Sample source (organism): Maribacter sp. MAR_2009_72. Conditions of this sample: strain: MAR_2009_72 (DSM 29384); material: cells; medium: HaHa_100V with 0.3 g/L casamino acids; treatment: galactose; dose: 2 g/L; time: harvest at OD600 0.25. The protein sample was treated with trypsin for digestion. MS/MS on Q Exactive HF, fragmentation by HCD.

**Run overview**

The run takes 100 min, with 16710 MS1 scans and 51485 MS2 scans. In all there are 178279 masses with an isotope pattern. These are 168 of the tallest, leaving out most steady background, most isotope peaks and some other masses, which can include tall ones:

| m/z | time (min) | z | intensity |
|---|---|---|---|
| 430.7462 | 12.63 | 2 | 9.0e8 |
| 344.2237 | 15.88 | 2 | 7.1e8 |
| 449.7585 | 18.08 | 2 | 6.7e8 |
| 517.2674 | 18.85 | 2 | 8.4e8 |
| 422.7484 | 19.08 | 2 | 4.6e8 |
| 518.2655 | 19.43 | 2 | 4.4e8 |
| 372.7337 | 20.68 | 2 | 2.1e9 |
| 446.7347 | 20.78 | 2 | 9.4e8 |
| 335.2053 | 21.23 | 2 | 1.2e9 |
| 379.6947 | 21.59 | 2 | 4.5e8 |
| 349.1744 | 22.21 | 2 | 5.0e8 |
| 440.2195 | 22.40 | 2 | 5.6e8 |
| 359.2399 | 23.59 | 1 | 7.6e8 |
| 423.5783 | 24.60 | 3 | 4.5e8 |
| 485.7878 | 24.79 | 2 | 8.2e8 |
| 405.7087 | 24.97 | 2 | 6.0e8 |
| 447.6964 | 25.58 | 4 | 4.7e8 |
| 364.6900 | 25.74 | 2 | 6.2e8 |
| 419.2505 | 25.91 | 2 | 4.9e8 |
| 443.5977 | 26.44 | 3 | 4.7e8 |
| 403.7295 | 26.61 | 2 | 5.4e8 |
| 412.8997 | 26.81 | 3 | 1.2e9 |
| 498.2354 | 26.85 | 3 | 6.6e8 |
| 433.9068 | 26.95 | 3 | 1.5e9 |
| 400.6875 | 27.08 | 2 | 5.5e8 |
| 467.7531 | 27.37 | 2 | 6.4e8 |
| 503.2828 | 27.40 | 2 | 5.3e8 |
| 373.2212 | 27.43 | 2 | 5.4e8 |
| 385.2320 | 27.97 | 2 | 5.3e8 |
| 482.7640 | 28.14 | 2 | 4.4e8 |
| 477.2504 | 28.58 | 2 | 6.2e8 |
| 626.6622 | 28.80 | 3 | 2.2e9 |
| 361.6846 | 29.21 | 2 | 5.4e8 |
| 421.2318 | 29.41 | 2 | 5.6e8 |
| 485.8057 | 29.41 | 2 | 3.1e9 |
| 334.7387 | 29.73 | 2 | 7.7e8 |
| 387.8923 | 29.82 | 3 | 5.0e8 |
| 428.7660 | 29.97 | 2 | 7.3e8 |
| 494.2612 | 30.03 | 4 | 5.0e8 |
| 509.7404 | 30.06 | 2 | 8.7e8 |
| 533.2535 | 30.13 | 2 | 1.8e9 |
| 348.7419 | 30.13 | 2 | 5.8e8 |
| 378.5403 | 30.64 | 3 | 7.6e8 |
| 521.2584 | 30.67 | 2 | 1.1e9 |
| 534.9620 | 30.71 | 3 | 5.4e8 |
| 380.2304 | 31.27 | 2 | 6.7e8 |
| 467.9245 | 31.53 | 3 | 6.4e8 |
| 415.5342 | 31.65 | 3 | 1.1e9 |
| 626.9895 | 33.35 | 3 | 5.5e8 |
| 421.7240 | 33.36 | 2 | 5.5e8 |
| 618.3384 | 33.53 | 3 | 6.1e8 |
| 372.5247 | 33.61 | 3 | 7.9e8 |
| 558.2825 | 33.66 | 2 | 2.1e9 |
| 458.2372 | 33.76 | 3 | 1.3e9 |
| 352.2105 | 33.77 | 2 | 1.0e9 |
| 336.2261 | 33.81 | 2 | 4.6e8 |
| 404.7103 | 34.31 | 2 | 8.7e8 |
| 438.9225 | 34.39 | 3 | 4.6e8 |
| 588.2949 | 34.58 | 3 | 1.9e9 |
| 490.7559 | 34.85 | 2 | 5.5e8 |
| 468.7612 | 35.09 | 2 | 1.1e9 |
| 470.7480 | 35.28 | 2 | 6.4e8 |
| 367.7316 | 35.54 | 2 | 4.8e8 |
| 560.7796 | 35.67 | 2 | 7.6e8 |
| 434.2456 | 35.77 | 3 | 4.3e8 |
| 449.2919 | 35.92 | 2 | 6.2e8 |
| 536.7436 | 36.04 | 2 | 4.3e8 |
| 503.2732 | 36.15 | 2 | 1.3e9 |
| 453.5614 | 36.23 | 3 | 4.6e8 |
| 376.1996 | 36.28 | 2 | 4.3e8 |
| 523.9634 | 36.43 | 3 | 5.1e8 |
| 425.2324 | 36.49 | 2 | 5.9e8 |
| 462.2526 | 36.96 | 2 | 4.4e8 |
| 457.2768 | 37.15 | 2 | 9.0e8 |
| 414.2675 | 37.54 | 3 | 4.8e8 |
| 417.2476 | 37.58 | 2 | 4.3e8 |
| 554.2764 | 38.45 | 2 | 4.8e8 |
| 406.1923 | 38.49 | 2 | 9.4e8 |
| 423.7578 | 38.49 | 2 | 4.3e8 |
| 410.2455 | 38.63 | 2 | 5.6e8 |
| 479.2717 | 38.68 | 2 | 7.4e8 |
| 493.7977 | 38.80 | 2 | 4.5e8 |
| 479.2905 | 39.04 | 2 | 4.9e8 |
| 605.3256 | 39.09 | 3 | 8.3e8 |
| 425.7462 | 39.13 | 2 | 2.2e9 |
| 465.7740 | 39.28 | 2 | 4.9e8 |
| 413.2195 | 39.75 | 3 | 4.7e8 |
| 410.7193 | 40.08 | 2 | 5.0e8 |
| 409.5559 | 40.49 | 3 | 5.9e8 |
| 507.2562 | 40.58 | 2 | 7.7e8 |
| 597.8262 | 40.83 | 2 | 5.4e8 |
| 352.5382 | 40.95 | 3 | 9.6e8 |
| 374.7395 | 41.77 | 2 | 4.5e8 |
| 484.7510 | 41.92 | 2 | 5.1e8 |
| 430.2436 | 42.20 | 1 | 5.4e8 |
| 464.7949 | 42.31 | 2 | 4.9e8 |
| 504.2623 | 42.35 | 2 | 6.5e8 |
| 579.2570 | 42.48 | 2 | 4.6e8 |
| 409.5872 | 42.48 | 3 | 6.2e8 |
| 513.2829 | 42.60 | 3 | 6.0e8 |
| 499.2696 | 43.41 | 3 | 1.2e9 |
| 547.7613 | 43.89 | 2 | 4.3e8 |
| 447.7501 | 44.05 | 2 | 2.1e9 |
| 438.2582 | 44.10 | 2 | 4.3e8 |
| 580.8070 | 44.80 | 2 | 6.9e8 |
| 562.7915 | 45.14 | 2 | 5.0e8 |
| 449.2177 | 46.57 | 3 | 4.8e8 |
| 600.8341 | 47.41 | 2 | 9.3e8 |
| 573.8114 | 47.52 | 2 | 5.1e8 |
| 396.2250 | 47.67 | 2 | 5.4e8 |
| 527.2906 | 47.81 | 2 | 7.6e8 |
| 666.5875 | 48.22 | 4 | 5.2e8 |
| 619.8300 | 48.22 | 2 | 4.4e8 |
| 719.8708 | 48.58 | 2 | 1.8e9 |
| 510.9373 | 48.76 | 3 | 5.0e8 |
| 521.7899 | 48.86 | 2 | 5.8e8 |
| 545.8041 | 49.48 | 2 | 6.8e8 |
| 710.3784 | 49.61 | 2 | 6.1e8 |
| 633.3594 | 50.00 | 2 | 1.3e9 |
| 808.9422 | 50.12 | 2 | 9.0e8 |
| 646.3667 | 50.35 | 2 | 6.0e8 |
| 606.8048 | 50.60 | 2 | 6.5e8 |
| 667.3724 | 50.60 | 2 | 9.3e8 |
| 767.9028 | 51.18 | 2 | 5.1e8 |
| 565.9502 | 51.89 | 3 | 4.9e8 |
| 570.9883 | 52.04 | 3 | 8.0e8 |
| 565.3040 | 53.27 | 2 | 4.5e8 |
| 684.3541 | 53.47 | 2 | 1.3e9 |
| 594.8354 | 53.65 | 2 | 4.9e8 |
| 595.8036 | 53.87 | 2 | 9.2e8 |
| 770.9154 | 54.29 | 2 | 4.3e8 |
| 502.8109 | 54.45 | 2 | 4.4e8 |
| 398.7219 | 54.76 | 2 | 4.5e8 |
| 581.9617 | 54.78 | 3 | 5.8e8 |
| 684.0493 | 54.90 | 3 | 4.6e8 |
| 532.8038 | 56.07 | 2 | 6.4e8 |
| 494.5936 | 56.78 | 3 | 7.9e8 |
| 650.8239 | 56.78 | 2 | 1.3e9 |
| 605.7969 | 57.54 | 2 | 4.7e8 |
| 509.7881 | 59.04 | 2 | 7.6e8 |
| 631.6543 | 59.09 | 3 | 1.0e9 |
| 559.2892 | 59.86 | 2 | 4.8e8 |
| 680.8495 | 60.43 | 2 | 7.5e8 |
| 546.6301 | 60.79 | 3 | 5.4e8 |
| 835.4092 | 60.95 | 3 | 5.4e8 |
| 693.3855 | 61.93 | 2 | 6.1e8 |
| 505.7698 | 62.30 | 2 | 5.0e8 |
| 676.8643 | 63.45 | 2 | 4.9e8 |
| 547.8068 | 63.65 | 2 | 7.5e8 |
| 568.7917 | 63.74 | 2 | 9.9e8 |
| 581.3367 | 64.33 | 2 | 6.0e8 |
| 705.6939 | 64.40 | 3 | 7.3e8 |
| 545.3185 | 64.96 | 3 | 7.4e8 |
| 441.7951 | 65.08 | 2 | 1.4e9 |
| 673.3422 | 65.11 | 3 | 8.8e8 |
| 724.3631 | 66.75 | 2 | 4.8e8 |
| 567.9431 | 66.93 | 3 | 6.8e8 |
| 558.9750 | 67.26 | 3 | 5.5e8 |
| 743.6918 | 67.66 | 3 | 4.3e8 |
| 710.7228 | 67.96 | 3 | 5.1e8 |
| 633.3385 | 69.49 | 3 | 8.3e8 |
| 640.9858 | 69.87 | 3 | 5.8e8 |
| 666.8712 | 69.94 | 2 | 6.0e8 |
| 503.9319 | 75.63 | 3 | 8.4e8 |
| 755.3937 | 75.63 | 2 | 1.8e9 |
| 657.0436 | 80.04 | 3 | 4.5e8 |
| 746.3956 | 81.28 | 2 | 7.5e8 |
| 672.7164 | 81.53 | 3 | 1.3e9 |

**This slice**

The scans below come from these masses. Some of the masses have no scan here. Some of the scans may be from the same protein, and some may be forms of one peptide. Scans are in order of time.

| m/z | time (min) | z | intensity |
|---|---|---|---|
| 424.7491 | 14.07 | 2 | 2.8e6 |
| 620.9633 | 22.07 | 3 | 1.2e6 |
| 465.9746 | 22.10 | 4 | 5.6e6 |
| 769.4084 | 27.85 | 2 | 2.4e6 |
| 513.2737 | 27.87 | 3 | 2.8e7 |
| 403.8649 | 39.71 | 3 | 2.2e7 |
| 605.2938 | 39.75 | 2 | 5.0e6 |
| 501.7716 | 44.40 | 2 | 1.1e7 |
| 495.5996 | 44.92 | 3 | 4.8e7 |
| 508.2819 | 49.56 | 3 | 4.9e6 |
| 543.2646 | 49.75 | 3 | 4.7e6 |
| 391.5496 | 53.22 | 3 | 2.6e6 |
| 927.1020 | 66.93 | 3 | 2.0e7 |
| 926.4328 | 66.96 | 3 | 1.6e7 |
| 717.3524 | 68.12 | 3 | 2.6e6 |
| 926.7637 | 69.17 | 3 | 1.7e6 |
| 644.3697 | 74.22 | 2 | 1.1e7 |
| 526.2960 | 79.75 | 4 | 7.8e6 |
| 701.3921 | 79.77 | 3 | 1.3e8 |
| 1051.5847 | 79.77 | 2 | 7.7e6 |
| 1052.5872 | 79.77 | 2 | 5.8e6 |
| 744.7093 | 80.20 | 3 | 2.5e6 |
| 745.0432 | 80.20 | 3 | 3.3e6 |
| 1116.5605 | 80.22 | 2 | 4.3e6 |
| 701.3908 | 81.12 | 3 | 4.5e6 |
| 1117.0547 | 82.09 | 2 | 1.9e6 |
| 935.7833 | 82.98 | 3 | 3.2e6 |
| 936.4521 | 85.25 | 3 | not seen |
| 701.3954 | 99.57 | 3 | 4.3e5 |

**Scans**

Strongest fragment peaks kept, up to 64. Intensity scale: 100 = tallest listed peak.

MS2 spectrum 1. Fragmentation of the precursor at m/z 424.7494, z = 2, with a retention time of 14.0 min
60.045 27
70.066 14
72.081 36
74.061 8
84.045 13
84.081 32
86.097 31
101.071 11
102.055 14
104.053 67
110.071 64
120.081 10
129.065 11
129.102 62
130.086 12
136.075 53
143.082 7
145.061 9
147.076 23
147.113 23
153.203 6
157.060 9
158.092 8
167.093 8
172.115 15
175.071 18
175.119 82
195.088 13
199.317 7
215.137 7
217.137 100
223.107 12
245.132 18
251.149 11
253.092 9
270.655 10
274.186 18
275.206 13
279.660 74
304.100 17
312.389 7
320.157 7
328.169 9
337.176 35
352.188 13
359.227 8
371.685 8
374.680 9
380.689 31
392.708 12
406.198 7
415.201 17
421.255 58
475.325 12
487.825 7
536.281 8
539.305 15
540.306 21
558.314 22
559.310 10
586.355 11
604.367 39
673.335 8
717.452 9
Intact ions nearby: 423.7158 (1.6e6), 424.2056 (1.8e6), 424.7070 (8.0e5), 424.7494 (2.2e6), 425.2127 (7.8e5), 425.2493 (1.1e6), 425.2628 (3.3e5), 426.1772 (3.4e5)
Suggested sequence: MLETVKK (prob. 0.98)
Protein: Trehalose 6-phosphate synthase /trehalose 6-phosphatase (SAMN05192540_3473, A0A1H4THP8, Maribacter dokdonensis)
Labelled peaks: 147.113: y1, 275.206: y2, 475.325: y4, 604.367: y5, 717.452: y6, 359.227: y6++, 245.132: b2, 129.102: y1-H2O, 130.086: y1-NH3, 586.355: y5-H2O, 217.137: a2, 72.081: imm V, 74.061: imm T, 84.045: imm E-H2O, 84.081: imm K-NH3, 86.097: imm L/I, 102.055: imm E, 104.053: imm M

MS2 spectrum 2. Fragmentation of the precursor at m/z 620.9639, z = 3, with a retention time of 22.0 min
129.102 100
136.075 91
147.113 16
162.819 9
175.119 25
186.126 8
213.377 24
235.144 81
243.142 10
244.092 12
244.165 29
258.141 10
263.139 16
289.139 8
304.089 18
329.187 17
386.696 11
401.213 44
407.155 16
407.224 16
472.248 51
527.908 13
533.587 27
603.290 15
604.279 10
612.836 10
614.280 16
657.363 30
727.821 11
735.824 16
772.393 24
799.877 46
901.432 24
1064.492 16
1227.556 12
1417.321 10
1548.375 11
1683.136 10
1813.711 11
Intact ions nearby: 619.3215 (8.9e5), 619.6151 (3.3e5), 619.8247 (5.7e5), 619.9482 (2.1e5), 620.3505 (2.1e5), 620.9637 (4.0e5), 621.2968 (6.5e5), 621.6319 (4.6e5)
Suggested sequence: YVKNEYYEDGKAPER (prob. 0.99)
Labelled peaks: 175.119: y1, 401.213: y3, 472.248: y4, 657.363: y6, 329.187: y6++, 772.393: y7, 386.696: y7++, 901.432: y8, 1064.492: y9, 1227.556: y10, 614.280: y10++, 735.824: y12++, 799.877: y13++, 533.587: y13+++, 263.139: b2, 235.144: a2, 243.142: int. KN, 244.092: int. NE, 407.155: int. NEY, 136.075: imm Y

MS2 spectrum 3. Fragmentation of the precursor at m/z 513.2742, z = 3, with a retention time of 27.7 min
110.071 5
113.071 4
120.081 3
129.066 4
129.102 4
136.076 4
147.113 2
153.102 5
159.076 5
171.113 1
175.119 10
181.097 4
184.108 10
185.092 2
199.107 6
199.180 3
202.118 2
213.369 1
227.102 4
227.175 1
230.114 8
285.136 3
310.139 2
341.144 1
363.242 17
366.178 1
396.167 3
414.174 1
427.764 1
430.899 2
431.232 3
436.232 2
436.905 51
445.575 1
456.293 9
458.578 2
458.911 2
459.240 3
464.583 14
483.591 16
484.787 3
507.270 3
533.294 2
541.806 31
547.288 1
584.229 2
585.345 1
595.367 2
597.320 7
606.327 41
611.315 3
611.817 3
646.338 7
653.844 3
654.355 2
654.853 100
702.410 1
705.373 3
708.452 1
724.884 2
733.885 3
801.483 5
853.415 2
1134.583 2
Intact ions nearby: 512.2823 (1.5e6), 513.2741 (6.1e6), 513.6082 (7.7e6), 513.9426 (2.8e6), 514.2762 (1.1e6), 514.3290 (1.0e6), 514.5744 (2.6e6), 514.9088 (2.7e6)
Suggested sequence: AGTPENNELRPALR (prob. 0.99)
Labelled peaks: 175.119: y1, 456.293: y4, 363.242: y6++, 427.764: y7++, 484.787: y8++, 541.806: y9++, 606.327: y10++, 654.853: y11++, 436.905: y11+++, 705.373: y12++, 733.885: y13++, 129.066: b2, 230.114: b3, 595.367: y5-NH3, 708.452: y6-NH3, 533.294: y9-NH3++, 597.320: y10-H2O++, 646.338: y11-NH3++, 724.884: y13-H2O++, 202.118: a3, 507.270: p-H2O+++, 159.076: int. GT, 171.113: int. TP-CO, 181.097: int. TP-H2O, 199.107: int. TP, 227.102: int. PE, 341.144: int. PEN, 584.229: int. PENNE

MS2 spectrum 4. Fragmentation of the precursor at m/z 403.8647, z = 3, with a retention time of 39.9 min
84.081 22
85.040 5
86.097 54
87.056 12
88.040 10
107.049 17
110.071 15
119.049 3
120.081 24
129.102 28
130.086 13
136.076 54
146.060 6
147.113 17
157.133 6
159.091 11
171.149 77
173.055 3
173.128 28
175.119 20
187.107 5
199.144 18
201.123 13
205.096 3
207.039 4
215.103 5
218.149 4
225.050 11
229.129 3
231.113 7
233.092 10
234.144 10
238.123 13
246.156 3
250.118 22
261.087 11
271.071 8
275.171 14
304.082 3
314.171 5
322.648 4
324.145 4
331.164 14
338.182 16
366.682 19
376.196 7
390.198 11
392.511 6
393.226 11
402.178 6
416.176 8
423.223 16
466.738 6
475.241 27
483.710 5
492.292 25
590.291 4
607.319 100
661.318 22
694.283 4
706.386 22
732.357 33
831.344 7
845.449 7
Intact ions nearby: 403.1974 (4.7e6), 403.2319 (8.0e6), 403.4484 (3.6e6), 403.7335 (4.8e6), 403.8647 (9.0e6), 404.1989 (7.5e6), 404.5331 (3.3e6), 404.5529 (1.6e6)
Suggested sequence: NYSLAWHYR (prob. 0.99)
Protein: Trehalose 6-phosphate synthase /trehalose 6-phosphatase (SAMN05192540_3473, A0A1H4THP8, Maribacter dokdonensis)
Labelled peaks: 175.119: y1, 338.182: y2, 475.241: y3, 238.123: y3++, 661.318: y4, 331.164: y4++, 732.357: y5, 366.682: y5++, 423.223: y6++, 466.738: y7++, 322.648: y4-NH3++, 261.087: b2-NH3, 87.056: a1, 250.118: a2, 86.097: imm L/I, 110.071: imm H, 136.076: imm Y, 159.091: imm W
Probable co-eluting peptide: VVDVFAR, 2+, precursor 403.23. Ions: 199.144: b2, 246.156: y2, 314.171: b3, 393.226: y3, 492.292: y4, 607.319: y5, 706.386: y6

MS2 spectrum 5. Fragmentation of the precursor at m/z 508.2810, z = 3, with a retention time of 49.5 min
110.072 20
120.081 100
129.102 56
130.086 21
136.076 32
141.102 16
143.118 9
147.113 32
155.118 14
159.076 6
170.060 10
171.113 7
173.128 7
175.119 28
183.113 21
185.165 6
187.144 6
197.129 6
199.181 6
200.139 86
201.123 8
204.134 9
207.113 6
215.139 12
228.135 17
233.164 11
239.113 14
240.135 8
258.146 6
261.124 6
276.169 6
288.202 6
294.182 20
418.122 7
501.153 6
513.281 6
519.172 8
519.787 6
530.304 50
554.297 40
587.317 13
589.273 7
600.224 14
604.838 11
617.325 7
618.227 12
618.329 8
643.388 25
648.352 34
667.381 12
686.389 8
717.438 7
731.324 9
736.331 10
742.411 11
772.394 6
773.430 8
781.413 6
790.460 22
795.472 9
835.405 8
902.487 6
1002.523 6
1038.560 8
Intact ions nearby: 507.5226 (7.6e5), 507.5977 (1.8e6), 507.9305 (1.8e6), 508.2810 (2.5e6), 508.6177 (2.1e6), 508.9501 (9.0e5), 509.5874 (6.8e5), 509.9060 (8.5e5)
Suggested sequence: NISGLNEKLPYFK (prob. 0.99)
Labelled peaks: 147.113: y1, 294.182: y2, 554.297: y4, 667.381: y5, 795.472: y6, 1038.560: y8, 519.787: y8++, 604.838: y10++, 648.352: y11++, 228.135: b2, 129.102: y1-H2O, 130.086: y1-NH3, 276.169: y2-H2O, 200.139: a2, 143.118: int. GL-CO, 171.113: int. GL, 173.128: int. IS-CO, 183.113: int. IS-H2O, 201.123: int. IS, 240.135: int. EK-H2O, 258.146: int. EK, 261.124: int. PY, 120.081: imm F, 136.076: imm Y

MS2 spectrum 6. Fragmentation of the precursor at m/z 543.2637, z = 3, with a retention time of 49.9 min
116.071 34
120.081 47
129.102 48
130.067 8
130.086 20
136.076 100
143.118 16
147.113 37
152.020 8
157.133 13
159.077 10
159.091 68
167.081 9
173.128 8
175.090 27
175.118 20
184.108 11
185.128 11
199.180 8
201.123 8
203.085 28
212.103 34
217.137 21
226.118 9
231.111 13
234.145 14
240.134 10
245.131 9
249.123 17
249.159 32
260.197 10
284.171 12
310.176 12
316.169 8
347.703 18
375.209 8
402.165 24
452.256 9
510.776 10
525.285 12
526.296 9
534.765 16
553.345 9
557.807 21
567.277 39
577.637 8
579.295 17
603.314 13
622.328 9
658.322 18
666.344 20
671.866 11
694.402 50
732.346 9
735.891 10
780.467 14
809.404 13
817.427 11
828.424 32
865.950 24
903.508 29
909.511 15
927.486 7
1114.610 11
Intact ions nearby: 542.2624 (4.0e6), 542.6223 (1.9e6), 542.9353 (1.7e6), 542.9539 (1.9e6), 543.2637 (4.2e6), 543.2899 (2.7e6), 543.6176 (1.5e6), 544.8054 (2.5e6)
Suggested sequence: none found

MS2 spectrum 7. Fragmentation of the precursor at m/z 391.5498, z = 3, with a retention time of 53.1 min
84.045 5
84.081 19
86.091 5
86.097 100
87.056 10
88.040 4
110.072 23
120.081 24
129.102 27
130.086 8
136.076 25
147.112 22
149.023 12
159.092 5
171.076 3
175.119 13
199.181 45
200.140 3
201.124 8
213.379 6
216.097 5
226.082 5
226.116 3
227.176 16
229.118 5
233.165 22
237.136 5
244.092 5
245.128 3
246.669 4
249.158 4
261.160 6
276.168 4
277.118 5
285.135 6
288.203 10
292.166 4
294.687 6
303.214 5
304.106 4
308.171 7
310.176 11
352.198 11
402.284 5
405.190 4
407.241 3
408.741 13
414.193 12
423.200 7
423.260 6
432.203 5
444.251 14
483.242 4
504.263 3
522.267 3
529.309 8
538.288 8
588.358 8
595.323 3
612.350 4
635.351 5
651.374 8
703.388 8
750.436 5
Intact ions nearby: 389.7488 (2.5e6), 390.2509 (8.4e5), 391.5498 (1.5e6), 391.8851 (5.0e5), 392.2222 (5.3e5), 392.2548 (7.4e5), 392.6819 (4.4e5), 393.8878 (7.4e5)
Suggested sequence: NEILDWVKR (prob. 0.90)
Labelled peaks: 175.119: y1, 303.214: y2, 402.284: y3, 588.358: y4, 294.687: y4++, 703.388: y5, 352.198: y5++, 408.741: y6++, 244.092: b2, 226.082: b2-H2O, 87.056: a1, 216.097: a2, 84.045: imm E-H2O, 84.081: imm K-NH3, 86.097: imm L/I, 88.040: imm D, 159.092: imm W

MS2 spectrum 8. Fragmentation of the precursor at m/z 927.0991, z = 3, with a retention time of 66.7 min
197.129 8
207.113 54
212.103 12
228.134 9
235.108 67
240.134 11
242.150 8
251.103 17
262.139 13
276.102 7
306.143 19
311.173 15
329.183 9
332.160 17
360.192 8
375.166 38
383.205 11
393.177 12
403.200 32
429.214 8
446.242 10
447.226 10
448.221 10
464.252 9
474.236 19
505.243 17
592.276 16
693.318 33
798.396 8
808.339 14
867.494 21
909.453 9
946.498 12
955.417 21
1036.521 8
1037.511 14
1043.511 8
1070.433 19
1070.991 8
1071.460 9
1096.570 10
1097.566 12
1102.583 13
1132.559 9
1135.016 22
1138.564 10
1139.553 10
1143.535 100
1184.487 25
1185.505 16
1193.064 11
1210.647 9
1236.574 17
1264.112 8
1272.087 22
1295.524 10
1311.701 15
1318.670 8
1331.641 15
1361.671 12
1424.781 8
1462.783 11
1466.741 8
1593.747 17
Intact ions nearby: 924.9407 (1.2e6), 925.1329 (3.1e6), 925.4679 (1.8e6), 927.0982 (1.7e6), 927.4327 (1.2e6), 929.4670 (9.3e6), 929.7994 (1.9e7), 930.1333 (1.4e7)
Suggested sequence: YAASVPERPVTFFQNDFDTSGWDK isolated at M+2 (prob. 0.99)
Labelled peaks: 262.139: y2, 448.221: y3, 505.243: y4, 592.276: y5, 693.318: y6, 808.339: y7, 955.417: y8, 1070.433: y9, 1184.487: y10, 1143.535: y19++, 1193.064: y20++, 1236.574: y21++, 1272.087: y22++, 235.108: b2, 306.143: b3, 393.177: b4, 1318.670: b12, 1295.524: y11-NH3, 1135.016: y19-NH3++, 375.166: b4-H2O, 474.236: b5-H2O, 429.214: b8-NH3++, 207.113: a2, 197.129: int. VP, 329.183: int. AASV, 383.205: int. PER

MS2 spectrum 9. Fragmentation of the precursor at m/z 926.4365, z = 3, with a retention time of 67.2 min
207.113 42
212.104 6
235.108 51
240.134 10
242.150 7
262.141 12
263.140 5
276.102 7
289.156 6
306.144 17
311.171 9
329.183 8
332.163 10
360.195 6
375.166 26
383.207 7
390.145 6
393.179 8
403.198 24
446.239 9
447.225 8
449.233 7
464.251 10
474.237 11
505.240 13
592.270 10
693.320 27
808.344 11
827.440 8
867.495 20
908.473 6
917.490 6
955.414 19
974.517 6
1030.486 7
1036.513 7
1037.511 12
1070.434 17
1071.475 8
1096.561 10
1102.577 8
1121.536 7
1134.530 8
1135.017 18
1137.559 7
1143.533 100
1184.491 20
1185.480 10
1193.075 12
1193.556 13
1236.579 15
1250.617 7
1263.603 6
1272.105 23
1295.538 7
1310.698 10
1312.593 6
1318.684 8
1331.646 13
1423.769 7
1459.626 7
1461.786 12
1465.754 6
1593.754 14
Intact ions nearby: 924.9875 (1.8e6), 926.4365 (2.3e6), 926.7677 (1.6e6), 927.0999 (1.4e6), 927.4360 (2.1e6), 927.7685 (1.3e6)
Suggested sequence: YAASVPERPVTFFQNDFDTSGWDK (prob. 0.99)
Labelled peaks: 262.141: y2, 505.240: y4, 592.270: y5, 693.320: y6, 808.344: y7, 955.414: y8, 1070.434: y9, 1184.491: y10, 1459.626: y12, 1030.486: y17++, 1143.533: y19++, 1193.075: y20++, 1236.579: y21++, 1272.105: y22++, 235.108: b2, 306.144: b3, 393.179: b4, 1318.684: b12, 1465.754: b13, 1295.538: y11-NH3, 1134.530: y19-H2O++, 1135.017: y19-NH3++, 1263.603: y22-NH3++, 375.166: b4-H2O, 474.237: b5-H2O, 207.113: a2, 329.183: int. AASV, 383.207: int. PER

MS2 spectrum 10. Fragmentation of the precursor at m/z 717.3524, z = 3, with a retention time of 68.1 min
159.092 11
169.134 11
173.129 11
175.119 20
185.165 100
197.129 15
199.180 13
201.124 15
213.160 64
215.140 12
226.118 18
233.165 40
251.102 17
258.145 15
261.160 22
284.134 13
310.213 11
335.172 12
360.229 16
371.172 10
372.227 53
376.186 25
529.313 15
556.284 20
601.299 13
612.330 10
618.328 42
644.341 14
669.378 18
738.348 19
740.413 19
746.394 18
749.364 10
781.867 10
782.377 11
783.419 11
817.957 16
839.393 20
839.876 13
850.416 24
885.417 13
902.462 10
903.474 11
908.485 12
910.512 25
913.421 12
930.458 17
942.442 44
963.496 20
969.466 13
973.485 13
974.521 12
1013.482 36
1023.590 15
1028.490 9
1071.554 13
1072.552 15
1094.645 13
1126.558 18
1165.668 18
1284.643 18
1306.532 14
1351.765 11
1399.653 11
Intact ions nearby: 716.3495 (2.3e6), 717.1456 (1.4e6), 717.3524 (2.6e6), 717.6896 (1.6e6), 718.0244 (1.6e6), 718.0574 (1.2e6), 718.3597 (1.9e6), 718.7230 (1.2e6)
Suggested sequence: LVFLDYDGTLAGFHNDPQK (prob. 0.90)
Protein: Trehalose 6-phosphate synthase /trehalose 6-phosphatase (SAMN05192540_3473, A0A1H4THP8, Maribacter dokdonensis)
Labelled peaks: 372.227: y3, 601.299: y5, 738.348: y6, 885.417: y7, 942.442: y8, 1013.482: y9, 1126.558: y10, 1284.643: y12, 1399.653: y13, 781.867: y14++, 839.393: y15++, 969.466: y17++, 213.160: b2, 360.229: b3, 258.145: y2-NH3, 185.165: a2, 376.186: int. FLD

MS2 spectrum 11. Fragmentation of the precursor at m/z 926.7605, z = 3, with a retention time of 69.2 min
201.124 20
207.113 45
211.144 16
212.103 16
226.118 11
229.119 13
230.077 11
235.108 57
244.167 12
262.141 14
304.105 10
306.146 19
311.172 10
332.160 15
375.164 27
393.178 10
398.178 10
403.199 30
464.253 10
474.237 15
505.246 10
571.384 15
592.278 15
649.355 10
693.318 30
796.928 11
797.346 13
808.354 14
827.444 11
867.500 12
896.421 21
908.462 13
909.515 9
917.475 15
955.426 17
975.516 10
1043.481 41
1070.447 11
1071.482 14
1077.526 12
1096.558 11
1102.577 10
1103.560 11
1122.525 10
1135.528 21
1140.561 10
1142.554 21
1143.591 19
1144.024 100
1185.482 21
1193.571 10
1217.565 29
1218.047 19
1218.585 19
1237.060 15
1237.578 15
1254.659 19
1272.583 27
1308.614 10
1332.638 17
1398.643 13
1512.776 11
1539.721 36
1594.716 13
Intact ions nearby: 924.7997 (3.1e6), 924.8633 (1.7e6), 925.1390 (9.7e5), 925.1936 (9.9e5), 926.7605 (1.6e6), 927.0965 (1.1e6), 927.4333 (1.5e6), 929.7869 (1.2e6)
Against scan 9, this peptide measures about 0.97 Da heavier. Shared peaks include scan 9's b4, y2, y4, y5, y6, y7, y8 and y9. Shifted by that mass, divided by the ion's charge: scan 9's y10 to 1185.482, y19++ to 1144.024, y20++ to 1193.571, y21++ to 1237.060, y22++ to 1272.583.
Suggested sequence: YAASVPERPVTFFQN[Deamidated]DFDTSGWDK (prob. 0.95)
Labelled peaks: 262.141: y2, 505.246: y4, 592.278: y5, 693.318: y6, 808.354: y7, 955.426: y8, 1070.447: y9, 1185.482: y10, 1144.024: y19++, 1193.571: y20++, 1237.060: y21++, 1272.583: y22++, 235.108: b2, 306.146: b3, 393.178: b4, 1043.481: b18++, 1135.528: y19-NH3++, 375.164: b4-H2O, 474.237: b5-H2O, 207.113: a2, 201.124: int. VT

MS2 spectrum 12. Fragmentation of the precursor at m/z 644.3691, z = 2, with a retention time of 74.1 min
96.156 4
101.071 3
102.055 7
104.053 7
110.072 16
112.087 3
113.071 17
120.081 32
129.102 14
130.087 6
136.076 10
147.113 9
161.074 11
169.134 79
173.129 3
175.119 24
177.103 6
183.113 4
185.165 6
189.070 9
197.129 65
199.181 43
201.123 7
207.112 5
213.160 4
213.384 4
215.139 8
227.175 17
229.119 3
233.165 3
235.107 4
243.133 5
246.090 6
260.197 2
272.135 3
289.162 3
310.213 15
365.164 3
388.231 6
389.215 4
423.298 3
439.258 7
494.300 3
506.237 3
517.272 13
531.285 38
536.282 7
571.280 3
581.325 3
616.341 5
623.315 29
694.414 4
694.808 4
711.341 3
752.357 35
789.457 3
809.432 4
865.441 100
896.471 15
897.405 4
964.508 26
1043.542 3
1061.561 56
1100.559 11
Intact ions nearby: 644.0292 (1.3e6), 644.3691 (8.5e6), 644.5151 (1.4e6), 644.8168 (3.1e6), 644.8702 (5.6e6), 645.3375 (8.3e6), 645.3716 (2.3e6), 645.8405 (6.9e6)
Suggested sequence: ILPVLESFVDR (prob. 0.99)
Protein: Trehalose 6-phosphate synthase /trehalose 6-phosphatase (SAMN05192540_3473, A0A1H4THP8, Maribacter dokdonensis)
Labelled peaks: 175.119: y1, 389.215: y3, 536.282: y4, 623.315: y5, 752.357: y6, 865.441: y7, 964.508: y8, 1061.561: y9, 531.285: y9++, 227.175: b2, 423.298: b4, 272.135: y2-H2O, 1043.542: y9-H2O, 199.181: a2, 169.134: int. PV-CO, 185.165: int. VL-CO, 197.129: int. PV, 207.112: int. SF-CO, 213.160: int. VL, 215.139: int. LE-CO, 235.107: int. SF, 243.133: int. LE, 310.213: int. LPV, 439.258: int. PVLE, 102.055: imm E, 112.087: imm R-NH3, 120.081: imm F
Probable co-eluting peptide: GMGFSDLSSFLK, 2+, precursor 644.82. Ions: 147.113: y1, 189.070: b2, 246.090: b3, 260.197: y2, 494.300: y4, 581.325: y5, 694.414: y6, 896.471: y8, 1100.559: y10

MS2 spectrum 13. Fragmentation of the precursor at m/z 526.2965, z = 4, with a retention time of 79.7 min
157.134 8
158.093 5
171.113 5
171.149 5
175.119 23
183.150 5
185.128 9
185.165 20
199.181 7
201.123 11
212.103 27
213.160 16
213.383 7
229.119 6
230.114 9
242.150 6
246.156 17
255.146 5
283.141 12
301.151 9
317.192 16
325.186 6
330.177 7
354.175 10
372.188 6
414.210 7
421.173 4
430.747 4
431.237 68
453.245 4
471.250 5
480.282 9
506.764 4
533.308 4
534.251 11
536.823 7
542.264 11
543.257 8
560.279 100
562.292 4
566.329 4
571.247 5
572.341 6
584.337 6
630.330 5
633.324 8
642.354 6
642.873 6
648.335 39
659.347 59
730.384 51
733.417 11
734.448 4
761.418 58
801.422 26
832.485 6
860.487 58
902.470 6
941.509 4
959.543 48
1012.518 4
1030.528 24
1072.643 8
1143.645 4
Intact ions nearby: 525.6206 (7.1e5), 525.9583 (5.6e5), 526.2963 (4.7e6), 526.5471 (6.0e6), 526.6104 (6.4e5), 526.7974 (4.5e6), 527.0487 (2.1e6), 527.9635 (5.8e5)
Suggested sequence: KVSFADLVVLAGTAAVENAAR (prob. 0.99)
Labelled peaks: 175.119: y1, 246.156: y2, 317.192: y3, 431.237: y4, 560.279: y5, 659.347: y6, 330.177: y6++, 730.384: y7, 801.422: y8, 902.470: y9, 1030.528: y11, 533.308: b5, 648.335: b6, 761.418: b7, 860.487: b8, 430.747: b8++, 480.282: b9++, 1072.643: b10, 536.823: b10++, 572.341: b11++, 158.093: y1-NH3, 414.210: y4-NH3, 542.264: y5-H2O, 543.257: y5-NH3, 1012.518: y11-H2O, 506.764: y11-H2O++, 630.330: b6-H2O, 157.134: int. LA-CO, 171.113: int. AV, 185.128: int. LA, 185.165: int. LV-CO, 201.123: int. DL-CO, 212.103: int. AGT-H2O, 213.160: int. LV, 229.119: int. DL, 230.114: int. AGT, 242.150: int. LAG, 301.151: int. AGTA, 421.173: int. SFAD

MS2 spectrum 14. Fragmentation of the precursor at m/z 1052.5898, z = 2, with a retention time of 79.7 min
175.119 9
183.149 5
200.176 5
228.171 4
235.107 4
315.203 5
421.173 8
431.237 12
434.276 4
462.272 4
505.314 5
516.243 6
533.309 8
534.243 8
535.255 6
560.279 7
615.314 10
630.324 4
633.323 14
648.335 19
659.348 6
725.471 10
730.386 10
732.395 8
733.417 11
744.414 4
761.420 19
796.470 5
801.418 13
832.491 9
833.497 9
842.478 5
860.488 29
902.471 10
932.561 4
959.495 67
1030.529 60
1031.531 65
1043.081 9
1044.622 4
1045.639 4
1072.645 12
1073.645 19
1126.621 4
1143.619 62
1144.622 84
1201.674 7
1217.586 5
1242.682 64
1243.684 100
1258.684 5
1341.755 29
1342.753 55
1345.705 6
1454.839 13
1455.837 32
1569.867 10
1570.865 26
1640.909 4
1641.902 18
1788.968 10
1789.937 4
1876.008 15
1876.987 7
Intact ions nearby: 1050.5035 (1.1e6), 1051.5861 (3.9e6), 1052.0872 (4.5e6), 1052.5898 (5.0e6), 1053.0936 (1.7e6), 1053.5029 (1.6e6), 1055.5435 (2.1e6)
Suggested sequence: KVSFADLVVLAGTAAVENAAR isolated at M+2 (prob. 0.99)
Labelled peaks: 175.119: y1, 431.237: y4, 560.279: y5, 659.348: y6, 730.386: y7, 801.418: y8, 902.471: y9, 959.495: y10, 1030.529: y11, 1143.619: y12, 1242.682: y13, 1341.755: y14, 1454.839: y15, 1569.867: y16, 1640.909: y17, 228.171: b2, 315.203: b3, 462.272: b4, 533.309: b5, 648.335: b6, 761.420: b7, 860.488: b8, 1072.645: b10, 630.324: b6-H2O, 842.478: b8-H2O, 200.176: a2, 434.276: a4, 505.314: a5, 832.491: a8, 1043.081: p-NH3++, 235.107: int. SF, 421.173: int. SFAD, 833.497: a8 iso1, 1031.531: y11 iso1, 1073.645: b10 iso1, 1144.622: y12 iso1, 1243.684: y13 iso1, 1342.753: y14 iso1, 1455.837: y15 iso1, 1570.865: y16 iso1, 1641.902: y17 iso1

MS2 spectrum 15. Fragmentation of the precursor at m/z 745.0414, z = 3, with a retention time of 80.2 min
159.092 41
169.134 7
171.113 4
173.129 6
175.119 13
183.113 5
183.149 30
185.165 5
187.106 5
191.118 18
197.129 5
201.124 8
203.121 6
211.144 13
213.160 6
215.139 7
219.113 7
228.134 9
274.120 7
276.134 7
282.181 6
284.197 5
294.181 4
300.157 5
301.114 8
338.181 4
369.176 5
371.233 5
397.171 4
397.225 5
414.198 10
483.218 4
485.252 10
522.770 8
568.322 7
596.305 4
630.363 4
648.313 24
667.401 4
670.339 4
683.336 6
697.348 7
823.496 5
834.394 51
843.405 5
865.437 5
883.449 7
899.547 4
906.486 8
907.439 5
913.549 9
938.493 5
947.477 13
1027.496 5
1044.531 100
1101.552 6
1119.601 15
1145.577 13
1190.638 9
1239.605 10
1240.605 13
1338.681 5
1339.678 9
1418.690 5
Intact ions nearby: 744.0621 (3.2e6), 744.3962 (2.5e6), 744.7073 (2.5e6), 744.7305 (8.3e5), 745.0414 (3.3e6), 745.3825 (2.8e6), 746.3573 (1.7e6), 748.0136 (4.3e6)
Suggested sequence: INGELSTVSWTPIWYFYR isolated at M+1 (prob. 0.99)
Protein: Trehalose 6-phosphate synthase /trehalose 6-phosphatase (SAMN05192540_3473, A0A1H4THP8, Maribacter dokdonensis)
Labelled peaks: 175.119: y1, 338.181: y2, 485.252: y3, 648.313: y4, 834.394: y5, 947.477: y6, 1044.531: y7, 522.770: y7++, 1145.577: y8, 1418.690: y10, 228.134: b2, 414.198: b4, 1027.496: y7-NH3, 397.171: b4-NH3, 596.305: b6-H2O, 697.348: b7-H2O, 883.449: b9-H2O, 173.129: int. LS-CO, 183.113: int. LS-H2O, 183.149: int. PI-CO, 187.106: int. VS, 201.124: int. LS, 211.144: int. PI, 274.120: int. SW, 300.157: int. GEL, 301.114: int. NGE, 397.225: int. PIW, 159.092: imm W

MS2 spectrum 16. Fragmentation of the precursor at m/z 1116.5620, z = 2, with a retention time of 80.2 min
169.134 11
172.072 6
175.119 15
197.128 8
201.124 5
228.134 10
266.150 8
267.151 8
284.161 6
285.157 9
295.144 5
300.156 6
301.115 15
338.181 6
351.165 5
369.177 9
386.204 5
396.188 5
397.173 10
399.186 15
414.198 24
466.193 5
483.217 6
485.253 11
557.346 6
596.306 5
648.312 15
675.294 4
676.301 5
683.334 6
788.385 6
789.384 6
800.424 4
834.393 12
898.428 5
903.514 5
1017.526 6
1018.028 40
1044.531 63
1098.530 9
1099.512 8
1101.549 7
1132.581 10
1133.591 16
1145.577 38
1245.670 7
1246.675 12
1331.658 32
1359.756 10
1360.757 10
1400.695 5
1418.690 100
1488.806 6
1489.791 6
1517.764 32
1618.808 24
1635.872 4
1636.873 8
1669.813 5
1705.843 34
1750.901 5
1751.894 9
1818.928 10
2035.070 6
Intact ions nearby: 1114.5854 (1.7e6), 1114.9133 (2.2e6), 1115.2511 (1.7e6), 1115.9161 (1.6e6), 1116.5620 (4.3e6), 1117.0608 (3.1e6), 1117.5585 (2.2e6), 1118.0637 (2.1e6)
Suggested sequence: INGELSTVSWTPIWYFYR (prob. 0.99)
Protein: Trehalose 6-phosphate synthase /trehalose 6-phosphatase (SAMN05192540_3473, A0A1H4THP8, Maribacter dokdonensis)
Labelled peaks: 175.119: y1, 338.181: y2, 485.253: y3, 648.312: y4, 834.393: y5, 1044.531: y7, 1145.577: y8, 1331.658: y9, 1418.690: y10, 1517.764: y11, 1618.808: y12, 1705.843: y13, 1818.928: y14, 228.134: b2, 285.157: b3, 414.198: b4, 396.188: b4-H2O, 397.173: b4-NH3, 596.306: b6-H2O, 386.204: a4, 172.072: int. NG, 201.124: int. LS, 300.156: int. GEL, 301.115: int. NGE

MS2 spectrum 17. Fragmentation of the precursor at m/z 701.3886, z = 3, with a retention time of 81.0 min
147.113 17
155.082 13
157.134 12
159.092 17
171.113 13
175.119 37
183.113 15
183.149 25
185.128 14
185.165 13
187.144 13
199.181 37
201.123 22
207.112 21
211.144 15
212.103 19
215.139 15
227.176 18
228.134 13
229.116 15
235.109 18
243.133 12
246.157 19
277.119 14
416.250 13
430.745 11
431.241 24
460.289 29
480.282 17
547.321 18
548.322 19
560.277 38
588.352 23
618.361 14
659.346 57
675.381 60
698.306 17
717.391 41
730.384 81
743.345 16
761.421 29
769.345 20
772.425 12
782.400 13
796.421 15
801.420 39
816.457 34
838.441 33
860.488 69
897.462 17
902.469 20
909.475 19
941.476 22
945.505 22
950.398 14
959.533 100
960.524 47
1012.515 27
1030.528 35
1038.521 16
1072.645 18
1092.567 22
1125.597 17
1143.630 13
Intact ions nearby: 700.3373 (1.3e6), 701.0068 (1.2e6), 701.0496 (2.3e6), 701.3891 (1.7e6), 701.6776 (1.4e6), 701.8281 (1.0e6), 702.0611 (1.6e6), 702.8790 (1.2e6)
The same neutral mass as scan 13, in a different charge state. Recurring here: that scan's y2, y4, y5, y6, y7, y8, y9 and y11.
Suggested sequence: KVSFADLVVLAGTAAVENAAR (prob. 0.99)
Labelled peaks: 175.119: y1, 246.157: y2, 431.241: y4, 560.277: y5, 659.346: y6, 730.384: y7, 801.420: y8, 902.469: y9, 1030.528: y11, 761.421: b7, 860.488: b8, 430.745: b8++, 480.282: b9++, 1072.645: b10, 941.476: y10-H2O, 1012.515: y11-H2O, 1125.597: y12-H2O, 211.144: b2-NH3

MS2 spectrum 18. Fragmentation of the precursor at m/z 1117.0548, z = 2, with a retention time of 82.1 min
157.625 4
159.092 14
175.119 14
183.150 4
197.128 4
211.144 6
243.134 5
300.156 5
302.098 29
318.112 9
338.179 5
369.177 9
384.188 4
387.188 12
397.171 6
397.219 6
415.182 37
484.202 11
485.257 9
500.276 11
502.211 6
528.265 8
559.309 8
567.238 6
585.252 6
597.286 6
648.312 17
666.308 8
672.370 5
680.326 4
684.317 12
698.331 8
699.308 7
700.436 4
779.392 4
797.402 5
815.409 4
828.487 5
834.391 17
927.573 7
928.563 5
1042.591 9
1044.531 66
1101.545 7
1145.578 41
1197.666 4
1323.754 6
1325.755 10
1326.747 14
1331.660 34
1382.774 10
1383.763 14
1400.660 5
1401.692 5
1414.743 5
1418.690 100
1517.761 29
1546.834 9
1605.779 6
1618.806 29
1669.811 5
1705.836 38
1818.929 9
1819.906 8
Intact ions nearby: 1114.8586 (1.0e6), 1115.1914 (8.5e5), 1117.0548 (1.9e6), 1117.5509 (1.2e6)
Against scan 16, this peptide measures about 0.99 Da heavier. Recurring here: that scan's y7, y8, y9, y10, y11, y12, y13 and y14. Moved by the same mass: that scan's b4 to 415.182.
Suggested sequence: IN[Deamidated]GELSTVSWTPIWYFYR (prob. 0.95)
Protein: Trehalose 6-phosphate synthase /trehalose 6-phosphatase (SAMN05192540_3473, A0A1H4THP8, Maribacter dokdonensis)
Labelled peaks: 175.119: y1, 338.179: y2, 485.257: y3, 648.312: y4, 834.391: y5, 1044.531: y7, 1145.578: y8, 1331.660: y9, 1418.690: y10, 1517.761: y11, 1618.806: y12, 1705.836: y13, 1818.929: y14, 415.182: b4, 528.265: b5, 815.409: b8, 397.171: b4-H2O, 597.286: b6-H2O, 698.331: b7-H2O, 797.402: b8-H2O, 387.188: a4, 500.276: a5, 183.150: int. PI-CO, 211.144: int. PI, 243.134: int. EL, 300.156: int. GEL, 302.098: int. N[Deamidated]GE, 159.092: imm W

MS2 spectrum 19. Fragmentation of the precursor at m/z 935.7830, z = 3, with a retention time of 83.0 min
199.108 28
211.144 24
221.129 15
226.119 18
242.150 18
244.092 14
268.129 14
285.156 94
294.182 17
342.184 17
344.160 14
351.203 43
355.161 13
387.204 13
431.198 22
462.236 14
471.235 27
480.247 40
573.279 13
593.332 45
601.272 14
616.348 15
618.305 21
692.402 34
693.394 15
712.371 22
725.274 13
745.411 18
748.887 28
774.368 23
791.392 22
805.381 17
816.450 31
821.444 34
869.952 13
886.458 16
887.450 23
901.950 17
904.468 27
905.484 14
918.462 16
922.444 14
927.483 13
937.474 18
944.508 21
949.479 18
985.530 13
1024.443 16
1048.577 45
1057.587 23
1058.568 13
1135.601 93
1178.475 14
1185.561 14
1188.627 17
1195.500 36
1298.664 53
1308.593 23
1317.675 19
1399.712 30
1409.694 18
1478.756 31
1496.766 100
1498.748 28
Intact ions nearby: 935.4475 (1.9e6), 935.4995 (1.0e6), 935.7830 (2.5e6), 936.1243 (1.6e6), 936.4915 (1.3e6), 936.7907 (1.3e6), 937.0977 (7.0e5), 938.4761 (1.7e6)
Suggested sequence: NGIWFFDEGELPTYSLNEVIEGFK isolated at M+1 (prob. 0.99)
Labelled peaks: 294.182: y2, 351.203: y3, 480.247: y4, 593.332: y5, 692.402: y6, 821.444: y7, 1048.577: y9, 1135.601: y10, 1298.664: y11, 1399.712: y12, 1496.766: y13, 748.887: y13++, 869.952: y15++, 285.156: b3, 471.235: b4, 618.305: b5, 1195.500: b10, 1308.593: b11, 462.236: y4-H2O, 918.462: y8-NH3, 1478.756: y13-H2O, 268.129: b3-NH3, 601.272: b5-NH3, 1178.475: b10-NH3, 199.108: int. PT, 211.144: int. LP, 244.092: int. NE

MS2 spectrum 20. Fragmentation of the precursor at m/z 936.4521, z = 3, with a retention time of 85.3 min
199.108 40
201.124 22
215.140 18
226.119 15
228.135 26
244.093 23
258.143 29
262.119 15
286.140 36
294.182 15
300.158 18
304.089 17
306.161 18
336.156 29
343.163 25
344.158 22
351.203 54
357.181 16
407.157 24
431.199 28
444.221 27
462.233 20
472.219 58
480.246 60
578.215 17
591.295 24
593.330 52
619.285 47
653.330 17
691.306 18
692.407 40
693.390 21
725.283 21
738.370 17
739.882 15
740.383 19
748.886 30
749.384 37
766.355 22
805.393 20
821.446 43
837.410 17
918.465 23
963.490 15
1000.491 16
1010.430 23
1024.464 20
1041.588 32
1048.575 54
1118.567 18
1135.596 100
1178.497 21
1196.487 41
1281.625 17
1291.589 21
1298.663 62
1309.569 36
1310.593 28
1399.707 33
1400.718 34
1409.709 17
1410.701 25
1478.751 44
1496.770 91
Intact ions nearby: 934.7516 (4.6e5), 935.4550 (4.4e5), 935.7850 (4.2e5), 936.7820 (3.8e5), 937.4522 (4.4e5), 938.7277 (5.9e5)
Suggested sequence: N[Deamidated]GIWFFDEGELPTYSLNEVIEGFK isolated at M+2 (prob. 0.90)
Labelled peaks: 294.182: y2, 351.203: y3, 480.246: y4, 593.330: y5, 692.407: y6, 821.446: y7, 1048.575: y9, 1135.596: y10, 1298.663: y11, 1399.707: y12, 1496.770: y13, 748.886: y13++, 286.140: b3, 472.219: b4, 619.285: b5, 766.355: b6, 1010.430: b8, 1196.487: b10, 1309.569: b11, 462.233: y4-H2O, 918.465: y8-NH3, 1118.567: y10-NH3, 1281.625: y11-NH3, 1478.751: y13-H2O, 739.882: y13-H2O++, 740.383: y13-NH3++, 1178.497: b10-H2O, 258.143: a3, 444.221: a4, 591.295: a5, 199.108: int. PT, 201.124: int. SL, 228.135: int. LN, 244.093: int. NE, 343.163: int. NEV, 749.384: y13++ iso1, 1400.718: y12 iso1

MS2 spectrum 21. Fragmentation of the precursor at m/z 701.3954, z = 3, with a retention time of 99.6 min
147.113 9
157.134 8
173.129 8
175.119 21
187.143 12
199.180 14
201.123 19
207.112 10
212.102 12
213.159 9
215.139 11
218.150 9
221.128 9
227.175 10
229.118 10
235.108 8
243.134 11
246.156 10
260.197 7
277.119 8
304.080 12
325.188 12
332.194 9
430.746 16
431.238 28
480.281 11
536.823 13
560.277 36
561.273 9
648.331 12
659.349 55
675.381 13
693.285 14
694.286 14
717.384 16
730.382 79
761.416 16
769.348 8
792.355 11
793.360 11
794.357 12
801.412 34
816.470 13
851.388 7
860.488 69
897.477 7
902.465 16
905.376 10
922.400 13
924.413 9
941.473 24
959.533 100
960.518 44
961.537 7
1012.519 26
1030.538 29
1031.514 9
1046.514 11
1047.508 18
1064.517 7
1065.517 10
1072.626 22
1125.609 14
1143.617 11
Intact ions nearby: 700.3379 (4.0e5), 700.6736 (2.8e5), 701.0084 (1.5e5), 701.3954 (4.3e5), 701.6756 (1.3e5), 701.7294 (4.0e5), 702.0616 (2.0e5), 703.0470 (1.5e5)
Same neutral mass as scan 13, at another charge, but 20 min later. Shared peaks include that scan's y2, y4, y5, y6, y7, y8, y9 and y11.
Suggested sequence: KVSFADLVVLAGTAAVENAAR (prob. 0.99)
Labelled peaks: 175.119: y1, 246.156: y2, 431.238: y4, 560.277: y5, 659.349: y6, 730.382: y7, 801.412: y8, 902.465: y9, 1030.538: y11, 1143.617: y12, 648.331: b6, 761.416: b7, 860.488: b8, 430.746: b8++, 480.281: b9++, 1072.626: b10, 536.823: b10++, 941.473: y10-H2O, 1012.519: y11-H2O, 1125.609: y12-H2O, 201.123: int. DL-CO, 213.159: int. LV, 229.118: int. DL
Probable co-eluting peptide: FSAPHFYLTIEVDMDNAK, 3+, precursor 700.00. Ions: 147.113: y1, 218.150: y2, 235.108: b2, 332.194: y3, 693.285: y6, 792.355: y7, 1064.517: b9

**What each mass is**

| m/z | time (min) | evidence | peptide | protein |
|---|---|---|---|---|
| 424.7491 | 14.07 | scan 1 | MLETVKK | Trehalose 6-phosphate synthase /trehalose 6-phosphatase (A0A1H4THP8) |
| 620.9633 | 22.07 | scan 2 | YVKNEYYEDGKAPER | - |
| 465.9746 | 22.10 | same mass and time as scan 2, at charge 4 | YVKNEYYEDGKAPER | - |
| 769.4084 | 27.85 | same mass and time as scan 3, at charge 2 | AGTPENNELRPALR | - |
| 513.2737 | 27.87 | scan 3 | AGTPENNELRPALR | - |
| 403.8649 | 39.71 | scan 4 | NYSLAWHYR | Trehalose 6-phosphate synthase /trehalose 6-phosphatase (A0A1H4THP8) |
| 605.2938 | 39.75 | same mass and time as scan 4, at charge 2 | NYSLAWHYR | Trehalose 6-phosphate synthase /trehalose 6-phosphatase (A0A1H4THP8) |
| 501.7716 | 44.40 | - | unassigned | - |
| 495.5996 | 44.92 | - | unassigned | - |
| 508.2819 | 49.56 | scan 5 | NISGLNEKLPYFK | - |
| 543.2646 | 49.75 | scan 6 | unassigned | - |
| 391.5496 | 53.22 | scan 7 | NEILDWVKR | - |
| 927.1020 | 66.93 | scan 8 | YAASVPERPVTFFQNDFDTSGWDK isolated at M+2 | - |
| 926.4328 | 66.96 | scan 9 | YAASVPERPVTFFQNDFDTSGWDK | - |
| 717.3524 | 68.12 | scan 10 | LVFLDYDGTLAGFHNDPQK | Trehalose 6-phosphate synthase /trehalose 6-phosphatase (A0A1H4THP8) |
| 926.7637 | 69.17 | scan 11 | YAASVPERPVTFFQN[Deamidated]DFDTSGWDK | - |
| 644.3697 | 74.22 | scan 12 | ILPVLESFVDR | Trehalose 6-phosphate synthase /trehalose 6-phosphatase (A0A1H4THP8) |
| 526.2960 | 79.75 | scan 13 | KVSFADLVVLAGTAAVENAAR | - |
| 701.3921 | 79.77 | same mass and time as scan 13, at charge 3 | KVSFADLVVLAGTAAVENAAR | - |
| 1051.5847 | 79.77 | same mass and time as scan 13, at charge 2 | KVSFADLVVLAGTAAVENAAR | - |
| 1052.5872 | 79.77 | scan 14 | KVSFADLVVLAGTAAVENAAR isolated at M+2 | - |
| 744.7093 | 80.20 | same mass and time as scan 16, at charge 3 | INGELSTVSWTPIWYFYR | Trehalose 6-phosphate synthase /trehalose 6-phosphatase (A0A1H4THP8) |
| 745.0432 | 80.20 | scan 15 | INGELSTVSWTPIWYFYR isolated at M+1 | Trehalose 6-phosphate synthase /trehalose 6-phosphatase (A0A1H4THP8) |
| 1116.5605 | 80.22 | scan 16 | INGELSTVSWTPIWYFYR | Trehalose 6-phosphate synthase /trehalose 6-phosphatase (A0A1H4THP8) |
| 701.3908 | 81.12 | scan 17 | KVSFADLVVLAGTAAVENAAR | - |
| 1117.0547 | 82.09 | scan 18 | IN[Deamidated]GELSTVSWTPIWYFYR | Trehalose 6-phosphate synthase /trehalose 6-phosphatase (A0A1H4THP8) |
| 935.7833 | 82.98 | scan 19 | NGIWFFDEGELPTYSLNEVIEGFK isolated at M+1 | - |
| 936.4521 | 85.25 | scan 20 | N[Deamidated]GIWFFDEGELPTYSLNEVIEGFK isolated at M+2 | - |
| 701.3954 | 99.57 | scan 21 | KVSFADLVVLAGTAAVENAAR | - |

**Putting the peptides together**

- Scans 1, 4, 10, 12, 15, 16 and 18: 5 peptides of Trehalose 6-phosphate synthase /trehalose 6-phosphatase (SAMN05192540_3473, A0A1H4THP8, Maribacter dokdonensis). These scans cover residues 341-358, 504-522, 583-589, 595-605 and 615-623 of its 737 residues.